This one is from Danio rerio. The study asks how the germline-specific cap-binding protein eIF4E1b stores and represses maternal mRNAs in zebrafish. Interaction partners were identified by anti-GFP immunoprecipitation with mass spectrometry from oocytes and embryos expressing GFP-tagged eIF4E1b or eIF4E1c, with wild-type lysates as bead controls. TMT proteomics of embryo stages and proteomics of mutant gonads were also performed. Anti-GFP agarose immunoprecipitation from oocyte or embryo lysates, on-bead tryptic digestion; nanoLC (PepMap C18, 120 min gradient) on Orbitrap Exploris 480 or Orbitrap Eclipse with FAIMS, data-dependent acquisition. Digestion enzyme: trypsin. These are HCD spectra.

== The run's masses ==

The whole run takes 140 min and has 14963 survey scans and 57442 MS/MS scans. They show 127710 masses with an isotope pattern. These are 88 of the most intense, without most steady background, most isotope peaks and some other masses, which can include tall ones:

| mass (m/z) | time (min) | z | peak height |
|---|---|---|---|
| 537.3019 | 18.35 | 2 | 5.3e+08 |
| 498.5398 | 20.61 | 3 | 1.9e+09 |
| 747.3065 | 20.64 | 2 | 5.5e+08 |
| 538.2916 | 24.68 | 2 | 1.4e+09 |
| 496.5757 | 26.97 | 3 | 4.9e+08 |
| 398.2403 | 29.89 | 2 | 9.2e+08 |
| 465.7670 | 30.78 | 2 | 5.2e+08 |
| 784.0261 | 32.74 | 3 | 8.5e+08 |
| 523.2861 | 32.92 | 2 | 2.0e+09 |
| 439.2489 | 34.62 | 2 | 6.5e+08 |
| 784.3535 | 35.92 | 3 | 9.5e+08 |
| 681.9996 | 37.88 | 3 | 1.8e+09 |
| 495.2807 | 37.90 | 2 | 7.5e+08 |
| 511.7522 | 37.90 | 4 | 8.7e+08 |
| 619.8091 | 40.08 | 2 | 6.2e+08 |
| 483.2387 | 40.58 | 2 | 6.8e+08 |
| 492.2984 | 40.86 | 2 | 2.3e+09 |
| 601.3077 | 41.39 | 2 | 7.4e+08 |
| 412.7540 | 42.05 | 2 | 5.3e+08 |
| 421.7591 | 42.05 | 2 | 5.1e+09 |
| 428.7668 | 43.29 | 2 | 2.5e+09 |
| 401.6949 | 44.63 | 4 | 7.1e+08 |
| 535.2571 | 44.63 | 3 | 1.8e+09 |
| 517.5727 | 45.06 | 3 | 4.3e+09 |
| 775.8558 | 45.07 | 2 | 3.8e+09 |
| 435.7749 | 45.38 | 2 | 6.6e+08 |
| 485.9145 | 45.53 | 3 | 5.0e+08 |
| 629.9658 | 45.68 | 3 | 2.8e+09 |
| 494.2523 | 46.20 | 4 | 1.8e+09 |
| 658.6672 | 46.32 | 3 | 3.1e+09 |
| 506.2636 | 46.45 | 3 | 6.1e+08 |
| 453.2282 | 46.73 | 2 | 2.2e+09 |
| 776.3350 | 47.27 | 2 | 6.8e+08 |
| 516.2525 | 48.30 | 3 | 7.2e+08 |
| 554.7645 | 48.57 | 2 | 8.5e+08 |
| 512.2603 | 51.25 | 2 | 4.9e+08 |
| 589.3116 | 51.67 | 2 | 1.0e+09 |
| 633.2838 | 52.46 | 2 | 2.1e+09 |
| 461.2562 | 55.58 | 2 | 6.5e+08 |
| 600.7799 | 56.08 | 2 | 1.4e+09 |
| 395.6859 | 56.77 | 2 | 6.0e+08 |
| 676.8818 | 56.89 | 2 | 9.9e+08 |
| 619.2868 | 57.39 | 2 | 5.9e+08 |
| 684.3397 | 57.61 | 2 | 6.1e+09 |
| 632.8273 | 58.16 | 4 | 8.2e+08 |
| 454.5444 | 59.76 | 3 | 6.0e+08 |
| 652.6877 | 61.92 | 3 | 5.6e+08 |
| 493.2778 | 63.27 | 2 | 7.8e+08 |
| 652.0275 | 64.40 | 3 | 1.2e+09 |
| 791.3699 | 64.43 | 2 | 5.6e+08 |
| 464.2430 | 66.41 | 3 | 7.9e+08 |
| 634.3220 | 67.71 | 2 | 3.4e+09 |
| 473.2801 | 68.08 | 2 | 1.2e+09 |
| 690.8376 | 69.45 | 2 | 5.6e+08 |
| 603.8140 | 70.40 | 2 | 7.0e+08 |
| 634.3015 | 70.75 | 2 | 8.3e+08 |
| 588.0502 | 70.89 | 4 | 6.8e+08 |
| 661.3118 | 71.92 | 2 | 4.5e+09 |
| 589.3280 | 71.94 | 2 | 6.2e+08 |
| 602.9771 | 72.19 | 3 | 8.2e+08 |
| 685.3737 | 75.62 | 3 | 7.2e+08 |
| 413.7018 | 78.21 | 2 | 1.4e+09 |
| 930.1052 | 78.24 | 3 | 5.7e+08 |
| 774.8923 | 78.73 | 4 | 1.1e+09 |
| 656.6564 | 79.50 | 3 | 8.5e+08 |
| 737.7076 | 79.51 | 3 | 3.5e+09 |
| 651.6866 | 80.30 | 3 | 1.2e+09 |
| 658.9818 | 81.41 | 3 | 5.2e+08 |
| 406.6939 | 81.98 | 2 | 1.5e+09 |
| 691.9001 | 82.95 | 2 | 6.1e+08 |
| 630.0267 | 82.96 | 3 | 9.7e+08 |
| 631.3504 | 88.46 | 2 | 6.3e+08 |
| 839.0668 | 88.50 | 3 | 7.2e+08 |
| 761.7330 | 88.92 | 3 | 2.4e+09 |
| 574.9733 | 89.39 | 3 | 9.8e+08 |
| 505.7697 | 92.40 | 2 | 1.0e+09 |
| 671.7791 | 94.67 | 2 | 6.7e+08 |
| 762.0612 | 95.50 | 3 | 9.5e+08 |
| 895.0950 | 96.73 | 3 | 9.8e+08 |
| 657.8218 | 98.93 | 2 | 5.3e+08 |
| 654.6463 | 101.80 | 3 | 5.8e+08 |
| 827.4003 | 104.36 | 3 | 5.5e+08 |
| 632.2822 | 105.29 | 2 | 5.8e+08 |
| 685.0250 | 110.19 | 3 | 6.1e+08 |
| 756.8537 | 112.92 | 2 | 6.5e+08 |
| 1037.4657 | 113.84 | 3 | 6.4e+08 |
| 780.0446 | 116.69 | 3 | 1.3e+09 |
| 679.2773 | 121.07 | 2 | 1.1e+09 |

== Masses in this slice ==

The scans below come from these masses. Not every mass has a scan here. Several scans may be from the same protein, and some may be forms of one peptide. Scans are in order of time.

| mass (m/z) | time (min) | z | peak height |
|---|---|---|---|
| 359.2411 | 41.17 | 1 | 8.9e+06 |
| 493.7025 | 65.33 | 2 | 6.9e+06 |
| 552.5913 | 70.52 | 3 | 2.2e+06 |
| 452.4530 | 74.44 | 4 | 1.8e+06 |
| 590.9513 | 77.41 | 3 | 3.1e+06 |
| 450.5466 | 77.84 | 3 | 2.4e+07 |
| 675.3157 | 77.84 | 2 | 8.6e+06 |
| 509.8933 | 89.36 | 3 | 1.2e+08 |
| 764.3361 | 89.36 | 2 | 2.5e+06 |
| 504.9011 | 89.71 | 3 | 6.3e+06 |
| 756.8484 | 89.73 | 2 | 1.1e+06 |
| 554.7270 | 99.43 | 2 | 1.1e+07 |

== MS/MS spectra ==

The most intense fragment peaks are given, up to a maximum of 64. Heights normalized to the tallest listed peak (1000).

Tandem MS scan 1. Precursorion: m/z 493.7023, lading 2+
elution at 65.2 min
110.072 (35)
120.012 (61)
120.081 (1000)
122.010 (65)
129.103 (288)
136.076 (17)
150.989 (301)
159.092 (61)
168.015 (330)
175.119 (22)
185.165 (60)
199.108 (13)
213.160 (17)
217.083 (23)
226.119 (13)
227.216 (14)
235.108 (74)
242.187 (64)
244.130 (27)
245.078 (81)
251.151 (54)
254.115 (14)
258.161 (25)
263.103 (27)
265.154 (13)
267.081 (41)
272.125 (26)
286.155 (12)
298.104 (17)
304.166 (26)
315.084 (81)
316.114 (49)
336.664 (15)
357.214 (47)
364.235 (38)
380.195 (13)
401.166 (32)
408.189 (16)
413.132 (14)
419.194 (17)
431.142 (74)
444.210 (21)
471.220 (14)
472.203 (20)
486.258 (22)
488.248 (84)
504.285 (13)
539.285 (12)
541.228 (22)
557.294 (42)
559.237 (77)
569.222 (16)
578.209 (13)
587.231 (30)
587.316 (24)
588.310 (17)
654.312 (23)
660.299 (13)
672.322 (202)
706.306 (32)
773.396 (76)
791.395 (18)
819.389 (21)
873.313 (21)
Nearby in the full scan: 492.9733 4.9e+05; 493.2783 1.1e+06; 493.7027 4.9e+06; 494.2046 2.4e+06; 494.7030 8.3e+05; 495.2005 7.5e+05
Assigned peaks:
168.015 y1 +C[+45.9877]
315.084 y2 +F
873.313 y7
242.187 b2 +LK
357.214 b3 +D
486.258 b4 +E
557.294 b5 +A
672.322 b6 +D
336.664 b6^2
819.389 b7 +F
539.285 b5-18
654.312 b6-18
791.395 a7
217.083 int. DE-28
235.108 int. DF-28
244.130 int. KD
245.078 int. DE
263.103 int. DF
298.104 int. DEA-18
316.114 int. DEA
431.142 int. DEAD
444.210 int. KDEA
120.081 Imm-F
Proposed sequence: LKDEADFC[+45.9877] (strong, 90%)

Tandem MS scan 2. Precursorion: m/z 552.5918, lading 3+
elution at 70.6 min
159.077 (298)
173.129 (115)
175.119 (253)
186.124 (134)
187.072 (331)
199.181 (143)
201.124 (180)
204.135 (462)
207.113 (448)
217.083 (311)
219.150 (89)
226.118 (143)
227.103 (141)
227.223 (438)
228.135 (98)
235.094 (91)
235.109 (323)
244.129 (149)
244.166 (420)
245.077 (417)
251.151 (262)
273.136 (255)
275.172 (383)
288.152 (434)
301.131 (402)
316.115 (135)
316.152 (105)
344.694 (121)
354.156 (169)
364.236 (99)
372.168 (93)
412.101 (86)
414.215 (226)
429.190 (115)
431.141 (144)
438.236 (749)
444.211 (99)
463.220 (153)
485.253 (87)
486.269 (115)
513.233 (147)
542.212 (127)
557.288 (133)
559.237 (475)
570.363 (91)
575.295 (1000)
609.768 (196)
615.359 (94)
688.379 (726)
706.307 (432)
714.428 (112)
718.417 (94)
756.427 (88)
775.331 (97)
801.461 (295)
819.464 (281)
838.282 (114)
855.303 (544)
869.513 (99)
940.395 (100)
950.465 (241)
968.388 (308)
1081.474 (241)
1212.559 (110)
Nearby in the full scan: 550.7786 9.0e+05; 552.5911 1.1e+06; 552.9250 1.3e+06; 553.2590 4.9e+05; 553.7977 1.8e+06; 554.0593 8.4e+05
Assigned peaks:
204.135 y2 +GK
275.172 y3 +A
438.236 y4 +Y
575.295 y5 +H
288.152 y5^2
688.379 y6 +I
344.694 y6^2
801.461 y7 +I
950.465 y8 +C[+45.9877]
1212.559 y10 +DF
244.129 b2 +KD
444.211 b4 +EA
559.237 b5 +D
706.307 b6 +F
855.303 b7 +C[+45.9877]
968.388 b8 +I
1081.474 b9 +I
609.768 b10^2 +H
186.124 y2-18
226.118 b2-18
227.103 b2-17
542.212 b5-17
838.282 b7-17
940.395 a8
159.077 int. AD-28
187.072 int. AD
207.113 int. YA-28
217.083 int. DE-28
235.109 int. YA
245.077 int. DE
251.151 int. IH
273.136 int. HY-28
301.131 int. HY
316.115 int. DEA
364.236 int. IIH
372.168 int. HYA
412.101 int. DFC[+45.9877]
414.215 int. IHY
429.190 int. HYAG
431.141 int. DEAD
485.253 int. IHYA
513.233 int. C[+45.9877]IIH
Proposed sequence: KDEADFC[+45.9877]IIHYAGK (strong, 90%)

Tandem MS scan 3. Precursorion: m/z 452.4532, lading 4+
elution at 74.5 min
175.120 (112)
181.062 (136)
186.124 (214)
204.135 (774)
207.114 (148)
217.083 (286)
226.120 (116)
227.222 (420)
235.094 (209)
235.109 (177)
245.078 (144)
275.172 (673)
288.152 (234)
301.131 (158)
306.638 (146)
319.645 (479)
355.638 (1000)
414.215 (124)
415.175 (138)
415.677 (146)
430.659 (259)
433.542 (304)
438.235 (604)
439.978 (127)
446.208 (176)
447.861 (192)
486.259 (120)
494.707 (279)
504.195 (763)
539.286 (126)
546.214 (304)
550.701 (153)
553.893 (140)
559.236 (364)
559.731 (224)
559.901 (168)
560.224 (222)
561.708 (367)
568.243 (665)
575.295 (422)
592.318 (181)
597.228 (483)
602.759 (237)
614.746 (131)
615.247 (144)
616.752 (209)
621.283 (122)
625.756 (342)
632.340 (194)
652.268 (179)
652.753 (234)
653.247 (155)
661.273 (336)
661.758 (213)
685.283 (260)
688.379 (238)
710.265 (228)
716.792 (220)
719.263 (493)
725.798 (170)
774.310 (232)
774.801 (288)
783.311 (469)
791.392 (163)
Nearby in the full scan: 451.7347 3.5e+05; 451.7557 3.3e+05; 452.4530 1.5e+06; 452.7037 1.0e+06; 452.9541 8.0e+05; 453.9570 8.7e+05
Assigned peaks:
204.135 y2 +GK
275.172 y3 +A
438.235 y4 +Y
575.295 y5 +H
288.152 y5^2
688.379 y6 +I
625.756 y10^2
661.273 y11^2 +A
725.798 y12^2 +E
783.311 y13^2 +D
486.259 b4
710.265 b6 +AD[+37.9469]
355.638 b6^2
616.752 b10^2
685.283 b11^2 +H
186.124 y2-18
652.268 y11-18^2
716.792 y12-18^2
774.310 y13-18^2
774.801 y13-17^2
539.286 b5-18
207.114 int. YA-28
217.083 int. DE-28
235.109 int. YA
245.078 int. DE
301.131 int. HY
414.215 int. IHY
Proposed sequence: LKDEADFC[Methylthio]IIHYAGK plus a calcium ion in place of two protons (+37.947 Da), site not determined (weak, 40%); else something unlisted (weak, 60%)

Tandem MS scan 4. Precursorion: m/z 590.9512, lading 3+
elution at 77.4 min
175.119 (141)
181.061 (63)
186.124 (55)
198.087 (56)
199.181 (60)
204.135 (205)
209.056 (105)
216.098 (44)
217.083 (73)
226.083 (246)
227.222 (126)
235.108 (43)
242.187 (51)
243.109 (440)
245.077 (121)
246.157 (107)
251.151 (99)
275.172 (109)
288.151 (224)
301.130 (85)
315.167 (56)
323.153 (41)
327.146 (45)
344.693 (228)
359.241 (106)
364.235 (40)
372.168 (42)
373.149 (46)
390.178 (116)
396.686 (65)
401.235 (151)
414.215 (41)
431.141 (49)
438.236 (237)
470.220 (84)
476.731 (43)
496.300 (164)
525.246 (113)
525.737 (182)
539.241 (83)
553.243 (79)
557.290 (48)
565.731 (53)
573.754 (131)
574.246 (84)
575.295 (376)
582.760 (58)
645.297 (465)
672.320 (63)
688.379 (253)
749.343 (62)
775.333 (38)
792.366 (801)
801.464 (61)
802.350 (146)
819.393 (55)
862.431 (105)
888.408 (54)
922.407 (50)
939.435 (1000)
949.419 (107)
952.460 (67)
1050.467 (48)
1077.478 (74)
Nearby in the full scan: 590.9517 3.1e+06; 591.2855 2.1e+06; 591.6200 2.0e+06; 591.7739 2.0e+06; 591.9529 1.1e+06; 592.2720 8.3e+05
Assigned peaks:
204.135 y2 +GK
275.172 y3 +A
438.236 y4 +Y
575.295 y5 +H
288.151 y5^2
688.379 y6 +I
344.693 y6^2
801.464 y7 +I
401.235 y7^2
952.460 y8 +C[+47.9847]
476.731 y8^2
242.187 b2 +LK
557.290 b5 +DEA
672.320 b6 +D
819.393 b7 +F
186.124 y2-18
364.235 int. IIH
372.168 int. HYA
414.215 int. IHY
431.141 int. DEAD
Proposed sequence: LKDEADFC[+47.9847]IIHYAGK (weak, 40%); else something unlisted (weak, 60%)

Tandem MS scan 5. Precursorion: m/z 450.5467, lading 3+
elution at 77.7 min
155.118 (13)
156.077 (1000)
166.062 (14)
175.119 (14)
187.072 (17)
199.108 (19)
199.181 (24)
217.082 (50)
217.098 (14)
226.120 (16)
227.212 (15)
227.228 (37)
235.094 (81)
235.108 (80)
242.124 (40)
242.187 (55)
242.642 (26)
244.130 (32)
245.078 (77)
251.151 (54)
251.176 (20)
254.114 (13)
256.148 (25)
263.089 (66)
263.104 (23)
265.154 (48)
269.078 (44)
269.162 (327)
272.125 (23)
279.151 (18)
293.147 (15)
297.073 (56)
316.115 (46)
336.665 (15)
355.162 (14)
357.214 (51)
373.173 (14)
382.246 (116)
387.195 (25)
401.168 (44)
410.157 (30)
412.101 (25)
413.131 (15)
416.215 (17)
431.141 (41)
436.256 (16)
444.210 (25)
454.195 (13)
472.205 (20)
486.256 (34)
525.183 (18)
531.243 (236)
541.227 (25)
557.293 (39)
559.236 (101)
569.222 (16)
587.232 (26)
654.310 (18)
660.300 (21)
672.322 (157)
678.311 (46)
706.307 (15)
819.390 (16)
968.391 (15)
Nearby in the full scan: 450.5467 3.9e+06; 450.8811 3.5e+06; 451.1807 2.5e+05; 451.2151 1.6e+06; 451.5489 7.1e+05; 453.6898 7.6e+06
Compared with scan 1, this peptide measures about 363.23 Da heavier. Shared peaks include scan 1's b2, b3, b4, b5, b6, b6^2 and b7. Shifted by that mass: scan 1's y1 to 531.243 (y4 here), y2 to 678.311 (y5 here).
Assigned peaks:
156.077 y1 +H
269.162 y2 +I
382.246 y3 +I
531.243 y4 +C[+45.9877]
678.311 y5 +F
242.187 b2 +LK
357.214 b3 +D
486.256 b4 +E
557.293 b5 +A
279.151 b5^2
672.322 b6 +D
336.665 b6^2
819.390 b7 +F
968.391 b8 +C[+45.9877]
251.151 y2-18
654.310 b6-18
187.072 int. AD
217.082 int. DE-28
235.094 int. C[+45.9877]I-28
235.108 int. DF-28
244.130 int. KD
245.078 int. DE
263.089 int. C[+45.9877]I
263.104 int. DF
269.078 int. FC[+45.9877]-28
297.073 int. FC[+45.9877]
316.115 int. DEA
355.162 int. KDE-18
373.173 int. KDE
410.157 int. FC[+45.9877]I
412.101 int. DFC[+45.9877]
431.141 int. DEAD
444.210 int. KDEA
525.183 int. DFC[+45.9877]I
Proposed sequence: LKDEADFC[+45.9877]IIH (strong, 90%)

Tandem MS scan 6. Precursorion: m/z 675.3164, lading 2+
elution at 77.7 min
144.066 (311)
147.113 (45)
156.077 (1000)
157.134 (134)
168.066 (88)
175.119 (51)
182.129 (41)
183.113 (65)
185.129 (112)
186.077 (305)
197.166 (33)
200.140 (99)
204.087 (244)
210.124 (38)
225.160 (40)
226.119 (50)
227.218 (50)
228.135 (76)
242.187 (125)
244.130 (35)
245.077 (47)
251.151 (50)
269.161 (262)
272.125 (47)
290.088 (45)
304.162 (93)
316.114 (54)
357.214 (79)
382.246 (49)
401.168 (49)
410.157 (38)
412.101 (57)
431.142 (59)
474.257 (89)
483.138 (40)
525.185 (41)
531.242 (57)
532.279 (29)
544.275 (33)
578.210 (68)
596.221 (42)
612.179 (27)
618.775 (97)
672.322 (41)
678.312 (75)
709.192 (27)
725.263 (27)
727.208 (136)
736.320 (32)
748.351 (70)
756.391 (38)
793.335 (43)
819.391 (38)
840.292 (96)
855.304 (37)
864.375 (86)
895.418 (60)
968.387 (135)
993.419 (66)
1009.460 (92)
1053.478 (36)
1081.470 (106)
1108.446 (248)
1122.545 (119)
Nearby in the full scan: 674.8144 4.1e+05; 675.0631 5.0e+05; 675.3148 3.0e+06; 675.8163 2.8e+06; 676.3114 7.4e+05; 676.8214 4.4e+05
Same neutral mass as scan 5, in a different charge state and at about the same time. Shared peaks include that scan's b6, b7, b8, y1, y2, y3, y4 and y5.
Assigned peaks:
156.077 y1 +H
269.161 y2 +I
382.246 y3 +I
531.242 y4 +C[+45.9877]
678.312 y5 +F
793.335 y6 +D
864.375 y7 +A
993.419 y8 +E
1108.446 y9 +D
618.775 y10^2 +K
242.187 b2 +LK
357.214 b3 +D
672.322 b6 +EAD
819.391 b7 +F
968.387 b8 +C[+45.9877]
1081.470 b9 +I
251.151 y2-18
225.160 b2-17
1053.478 a9
244.130 int. KD
245.077 int. DE
316.114 int. DEA
410.157 int. FC[+45.9877]I
412.101 int. DFC[+45.9877]
431.142 int. DEAD
483.138 int. ADFC[+45.9877]
525.185 int. DFC[+45.9877]I
Proposed sequence: LKDEADFC[+45.9877]IIH (strong, 90%)

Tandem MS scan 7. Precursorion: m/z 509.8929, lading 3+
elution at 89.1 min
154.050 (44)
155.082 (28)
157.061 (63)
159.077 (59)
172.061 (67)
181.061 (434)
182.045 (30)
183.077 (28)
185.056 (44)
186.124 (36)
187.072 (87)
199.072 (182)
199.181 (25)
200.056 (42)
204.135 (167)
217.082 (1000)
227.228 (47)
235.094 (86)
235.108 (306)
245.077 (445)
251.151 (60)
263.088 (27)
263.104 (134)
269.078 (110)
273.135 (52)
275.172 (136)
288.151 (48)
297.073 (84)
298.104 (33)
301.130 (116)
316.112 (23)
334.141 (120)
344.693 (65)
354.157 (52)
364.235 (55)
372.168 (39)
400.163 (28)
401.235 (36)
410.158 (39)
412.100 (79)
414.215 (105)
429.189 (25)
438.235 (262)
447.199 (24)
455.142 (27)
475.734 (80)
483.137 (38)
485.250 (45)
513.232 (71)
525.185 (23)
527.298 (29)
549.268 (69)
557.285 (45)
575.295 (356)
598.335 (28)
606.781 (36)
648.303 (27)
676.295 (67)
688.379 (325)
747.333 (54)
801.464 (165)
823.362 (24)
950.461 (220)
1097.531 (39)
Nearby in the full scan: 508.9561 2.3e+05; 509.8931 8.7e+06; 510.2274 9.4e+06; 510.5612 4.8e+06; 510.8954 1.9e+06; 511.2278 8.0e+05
Relative to scan 2, the neutral mass is about 128.10 Da lighter. Recurring here: that scan's y3, y4, y5, y5^2, y6, y6^2, y7 and y8. Moved by the same mass: that scan's b4 to 316.112 (b3 here).
Assigned peaks:
204.135 y2 +GK
275.172 y3 +A
438.235 y4 +Y
575.295 y5 +H
288.151 y5^2
688.379 y6 +I
344.693 y6^2
801.464 y7 +I
401.235 y7^2
950.461 y8 +C[+45.9877]
475.734 y8^2
1097.531 y9 +F
549.268 y9^2
606.781 y10^2 +D
245.077 b2 +DE
316.112 b3 +A
186.124 y2-18
298.104 b3-18
217.082 a2
159.077 int. AD-28
187.072 int. AD
235.094 int. C[+45.9877]I-28
235.108 int. YA
251.151 int. IH
263.088 int. C[+45.9877]I
263.104 int. DF
269.078 int. FC[+45.9877]-28
273.135 int. HY-28
297.073 int. FC[+45.9877]
301.130 int. HY
334.141 int. ADF
364.235 int. IIH
372.168 int. HYA
410.158 int. FC[+45.9877]I
412.100 int. DFC[+45.9877]
414.215 int. IHY
429.189 int. HYAG
483.137 int. ADFC[+45.9877]
485.250 int. IHYA
513.232 int. C[+45.9877]IIH
525.185 int. DFC[+45.9877]I
527.298 int. IIHY
Proposed sequence: DEADFC[+45.9877]IIHYAGK (strong, 90%)

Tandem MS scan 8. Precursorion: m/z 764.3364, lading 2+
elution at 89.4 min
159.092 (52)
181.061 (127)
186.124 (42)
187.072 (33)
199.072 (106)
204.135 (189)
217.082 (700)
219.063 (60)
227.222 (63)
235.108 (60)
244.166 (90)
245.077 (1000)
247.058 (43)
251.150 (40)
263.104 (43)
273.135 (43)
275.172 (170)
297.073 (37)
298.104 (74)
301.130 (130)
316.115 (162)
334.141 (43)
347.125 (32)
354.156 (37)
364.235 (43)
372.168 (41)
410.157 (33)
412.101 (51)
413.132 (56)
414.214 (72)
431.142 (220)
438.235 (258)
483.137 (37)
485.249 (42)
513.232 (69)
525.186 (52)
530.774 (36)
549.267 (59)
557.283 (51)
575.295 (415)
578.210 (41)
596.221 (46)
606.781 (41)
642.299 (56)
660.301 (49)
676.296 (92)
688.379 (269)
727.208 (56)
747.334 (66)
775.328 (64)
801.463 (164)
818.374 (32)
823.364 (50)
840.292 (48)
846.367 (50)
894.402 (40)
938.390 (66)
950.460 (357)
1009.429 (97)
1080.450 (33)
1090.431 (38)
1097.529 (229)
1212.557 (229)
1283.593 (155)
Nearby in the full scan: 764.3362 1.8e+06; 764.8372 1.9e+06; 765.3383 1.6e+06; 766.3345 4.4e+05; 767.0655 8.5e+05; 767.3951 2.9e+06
The same neutral mass as scan 7, in a different charge state and at about the same time. The peaks in common include scan 7's y4, y5, y6, y7, y8, y9, y9^2 and y10^2.
Assigned peaks:
204.135 y2 +GK
275.172 y3 +A
438.235 y4 +Y
575.295 y5 +H
688.379 y6 +I
801.463 y7 +I
950.460 y8 +C[+45.9877]
1097.529 y9 +F
549.267 y9^2
1212.557 y10 +D
606.781 y10^2
1283.593 y11 +A
642.299 y11^2
245.077 b2 +DE
316.115 b3 +A
431.142 b4 +D
578.210 b5 +F
727.208 b6 +C[+45.9877]
840.292 b7 +I
1090.431 b9 +IH
186.124 y2-18
298.104 b3-18
413.132 b4-18
217.082 a2
187.072 int. AD
235.108 int. YA
251.150 int. IH
263.104 int. DF
273.135 int. HY-28
297.073 int. FC[+45.9877]
301.130 int. HY
334.141 int. ADF
364.235 int. IIH
372.168 int. HYA
410.157 int. FC[+45.9877]I
412.101 int. DFC[+45.9877]
414.214 int. IHY
483.137 int. ADFC[+45.9877]
485.249 int. IHYA
513.232 int. C[+45.9877]IIH
525.186 int. DFC[+45.9877]I
Proposed sequence: DEADFC[+45.9877]IIHYAGK (strong, 90%)

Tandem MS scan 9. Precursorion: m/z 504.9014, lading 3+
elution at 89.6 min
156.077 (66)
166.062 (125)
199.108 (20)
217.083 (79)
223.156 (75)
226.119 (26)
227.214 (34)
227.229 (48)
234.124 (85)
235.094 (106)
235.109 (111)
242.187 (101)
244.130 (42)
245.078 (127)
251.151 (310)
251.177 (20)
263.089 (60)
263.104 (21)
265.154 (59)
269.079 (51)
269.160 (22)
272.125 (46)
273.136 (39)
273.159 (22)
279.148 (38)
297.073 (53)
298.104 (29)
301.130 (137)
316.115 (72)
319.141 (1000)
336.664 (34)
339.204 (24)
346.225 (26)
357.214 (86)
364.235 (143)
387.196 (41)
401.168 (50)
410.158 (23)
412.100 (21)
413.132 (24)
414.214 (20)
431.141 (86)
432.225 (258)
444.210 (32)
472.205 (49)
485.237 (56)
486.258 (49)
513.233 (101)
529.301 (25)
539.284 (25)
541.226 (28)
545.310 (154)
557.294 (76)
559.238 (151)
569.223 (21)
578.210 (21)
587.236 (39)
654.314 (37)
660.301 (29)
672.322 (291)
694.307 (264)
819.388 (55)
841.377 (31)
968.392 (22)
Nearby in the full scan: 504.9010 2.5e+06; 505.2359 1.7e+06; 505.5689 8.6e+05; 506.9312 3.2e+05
Compared with scan 5, this peptide measures about 163.06 Da heavier. Recurring here: scan 5's b3, b4, b5, b5^2, b6, b6^2, b7 and b8. Shifted by that mass: scan 5's y1 to 319.141 (y2 here), y2 to 432.225 (y3 here), y3 to 545.310 (y4 here), y4 to 694.307 (y5 here), y5 to 841.377 (y6 here).
Assigned peaks:
319.141 y2 +HY
432.225 y3 +I
545.310 y4 +I
273.159 y4^2
694.307 y5 +C[+45.9877]
841.377 y6 +F
242.187 b2 +LK
357.214 b3 +D
486.258 b4 +E
557.294 b5 +A
279.148 b5^2
672.322 b6 +D
336.664 b6^2
819.388 b7 +F
968.392 b8 +C[+45.9877]
301.130 y2-18
414.214 y3-18
339.204 b3-18
539.284 b5-18
654.314 b6-18
529.301 a5
217.083 int. DE-28
223.156 int. IH-28
235.094 int. C[+45.9877]I-28
235.109 int. DF-28
244.130 int. KD
245.078 int. DE
251.151 int. IH
263.089 int. C[+45.9877]I
263.104 int. DF
269.079 int. FC[+45.9877]-28
297.073 int. FC[+45.9877]
298.104 int. DEA-18
316.115 int. DEA
364.235 int. IIH
410.158 int. FC[+45.9877]I
412.100 int. DFC[+45.9877]
431.141 int. DEAD
444.210 int. KDEA
513.233 int. C[+45.9877]IIH
Proposed sequence: LKDEADFC[+45.9877]IIHY (strong, 90%)

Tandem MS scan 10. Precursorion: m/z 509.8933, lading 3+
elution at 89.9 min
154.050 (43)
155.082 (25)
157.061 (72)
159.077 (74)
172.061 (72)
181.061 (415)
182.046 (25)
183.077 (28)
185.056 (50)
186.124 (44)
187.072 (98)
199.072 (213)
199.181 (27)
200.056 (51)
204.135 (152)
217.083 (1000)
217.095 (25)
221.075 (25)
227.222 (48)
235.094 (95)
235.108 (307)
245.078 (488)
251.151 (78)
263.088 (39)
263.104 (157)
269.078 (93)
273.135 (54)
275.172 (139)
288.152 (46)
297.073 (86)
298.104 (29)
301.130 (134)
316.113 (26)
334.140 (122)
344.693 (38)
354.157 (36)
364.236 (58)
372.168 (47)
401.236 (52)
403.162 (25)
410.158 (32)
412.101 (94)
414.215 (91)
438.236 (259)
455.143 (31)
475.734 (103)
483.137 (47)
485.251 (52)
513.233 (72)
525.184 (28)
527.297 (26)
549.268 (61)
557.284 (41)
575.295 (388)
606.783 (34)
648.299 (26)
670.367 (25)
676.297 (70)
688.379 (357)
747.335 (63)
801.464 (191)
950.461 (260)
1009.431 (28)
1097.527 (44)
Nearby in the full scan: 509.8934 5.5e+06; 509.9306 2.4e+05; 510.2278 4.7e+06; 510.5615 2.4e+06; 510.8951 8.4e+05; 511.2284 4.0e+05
Same neutral mass as scan 8, in a different charge state. Shared peaks include that scan's y4, y5, y6, y7, y8, y9, y9^2 and y10^2.
Assigned peaks:
204.135 y2 +GK
275.172 y3 +A
438.236 y4 +Y
575.295 y5 +H
288.152 y5^2
688.379 y6 +I
344.693 y6^2
801.464 y7 +I
401.236 y7^2
950.461 y8 +C[+45.9877]
475.734 y8^2
1097.527 y9 +F
549.268 y9^2
606.783 y10^2 +D
245.078 b2 +DE
316.113 b3 +A
186.124 y2-18
298.104 b3-18
217.083 a2
159.077 int. AD-28
187.072 int. AD
235.094 int. C[+45.9877]I-28
235.108 int. YA
251.151 int. IH
263.088 int. C[+45.9877]I
263.104 int. DF
269.078 int. FC[+45.9877]-28
273.135 int. HY-28
297.073 int. FC[+45.9877]
301.130 int. HY
334.140 int. ADF
364.236 int. IIH
372.168 int. HYA
410.158 int. FC[+45.9877]I
412.101 int. DFC[+45.9877]
414.215 int. IHY
483.137 int. ADFC[+45.9877]
485.251 int. IHYA
513.233 int. C[+45.9877]IIH
525.184 int. DFC[+45.9877]I
527.297 int. IIHY
Proposed sequence: DEADFC[+45.9877]IIHYAGK (strong, 90%)

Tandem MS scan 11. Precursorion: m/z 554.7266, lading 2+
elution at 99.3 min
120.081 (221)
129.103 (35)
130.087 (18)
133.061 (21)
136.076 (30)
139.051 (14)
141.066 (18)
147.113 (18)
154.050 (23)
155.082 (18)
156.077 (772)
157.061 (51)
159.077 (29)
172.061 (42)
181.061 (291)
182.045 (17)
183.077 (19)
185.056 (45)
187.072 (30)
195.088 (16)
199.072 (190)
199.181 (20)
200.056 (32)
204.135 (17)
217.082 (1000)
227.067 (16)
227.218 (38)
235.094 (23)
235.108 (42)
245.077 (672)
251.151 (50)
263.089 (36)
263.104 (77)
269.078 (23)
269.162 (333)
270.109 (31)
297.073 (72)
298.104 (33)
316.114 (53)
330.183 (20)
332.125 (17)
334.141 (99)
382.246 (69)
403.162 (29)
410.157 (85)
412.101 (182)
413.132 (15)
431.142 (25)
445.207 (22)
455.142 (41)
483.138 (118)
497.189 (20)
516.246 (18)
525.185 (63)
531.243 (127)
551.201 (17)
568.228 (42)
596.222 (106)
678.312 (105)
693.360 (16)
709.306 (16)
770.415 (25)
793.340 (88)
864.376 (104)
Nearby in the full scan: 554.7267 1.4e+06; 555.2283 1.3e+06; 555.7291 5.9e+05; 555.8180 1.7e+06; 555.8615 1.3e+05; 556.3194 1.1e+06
Against scan 6, this peptide measures about 241.18 Da lighter. The peaks in common include that scan's y1, y2, y3, y4, y5, y6 and y7. Shifted by that mass: scan 6's b6 to 431.142 (b4 here).
Assigned peaks:
156.077 y1 +H
269.162 y2 +I
382.246 y3 +I
531.243 y4 +C[+45.9877]
678.312 y5 +F
793.340 y6 +D
864.376 y7 +A
245.077 b2 +DE
316.114 b3 +A
431.142 b4 +D
251.151 y2-18
227.067 b2-18
298.104 b3-18
413.132 b4-18
217.082 a2
159.077 int. AD-28
187.072 int. AD
235.094 int. C[+45.9877]I-28
235.108 int. DF-28
263.089 int. C[+45.9877]I
263.104 int. DF
269.078 int. FC[+45.9877]-28
297.073 int. FC[+45.9877]
334.141 int. ADF
410.157 int. FC[+45.9877]I
412.101 int. DFC[+45.9877]
483.138 int. ADFC[+45.9877]
525.185 int. DFC[+45.9877]I
120.081 Imm-F
Proposed sequence: DEADFC[+45.9877]IIH (strong, 90%)

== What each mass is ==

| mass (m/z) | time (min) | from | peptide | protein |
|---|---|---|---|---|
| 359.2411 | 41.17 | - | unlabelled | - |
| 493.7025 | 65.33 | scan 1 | LKDEADFC[+45.9877] | myh9b |
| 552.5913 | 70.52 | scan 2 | KDEADFC[+45.9877]IIHYAGK | myh9b |
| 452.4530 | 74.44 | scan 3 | LKDEADFC[Methylthio]IIHYAGK + a calcium ion in place of two protons (+37.947 Da) (site open) (only a guess) | myh9b, if the peptide is right |
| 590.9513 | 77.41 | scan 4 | LKDEADFC[+47.9847]IIHYAGK (only a guess) | myh9b, if the peptide is right |
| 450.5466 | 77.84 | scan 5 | LKDEADFC[+45.9877]IIH | myh9b |
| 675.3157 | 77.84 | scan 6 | LKDEADFC[+45.9877]IIH | myh9b |
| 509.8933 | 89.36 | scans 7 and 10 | DEADFC[+45.9877]IIHYAGK | myh9b |
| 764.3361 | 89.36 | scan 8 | DEADFC[+45.9877]IIHYAGK | myh9b |
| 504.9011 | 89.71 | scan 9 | LKDEADFC[+45.9877]IIHY | myh9b |
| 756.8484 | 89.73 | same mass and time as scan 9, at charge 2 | LKDEADFC[+45.9877]IIHY | myh9b |
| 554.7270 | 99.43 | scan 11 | DEADFC[+45.9877]IIH | myh9b |

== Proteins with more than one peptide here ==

- Scans 1, 2, 5, 6, 7, 8, 9, 10 and 11: 6 peptides of Myosin-9 isoform X1 (myh9b, A0AC58J082). These scans cover residues 567-581 of its 1960 residues. Scans 3 and 4 may belong here too.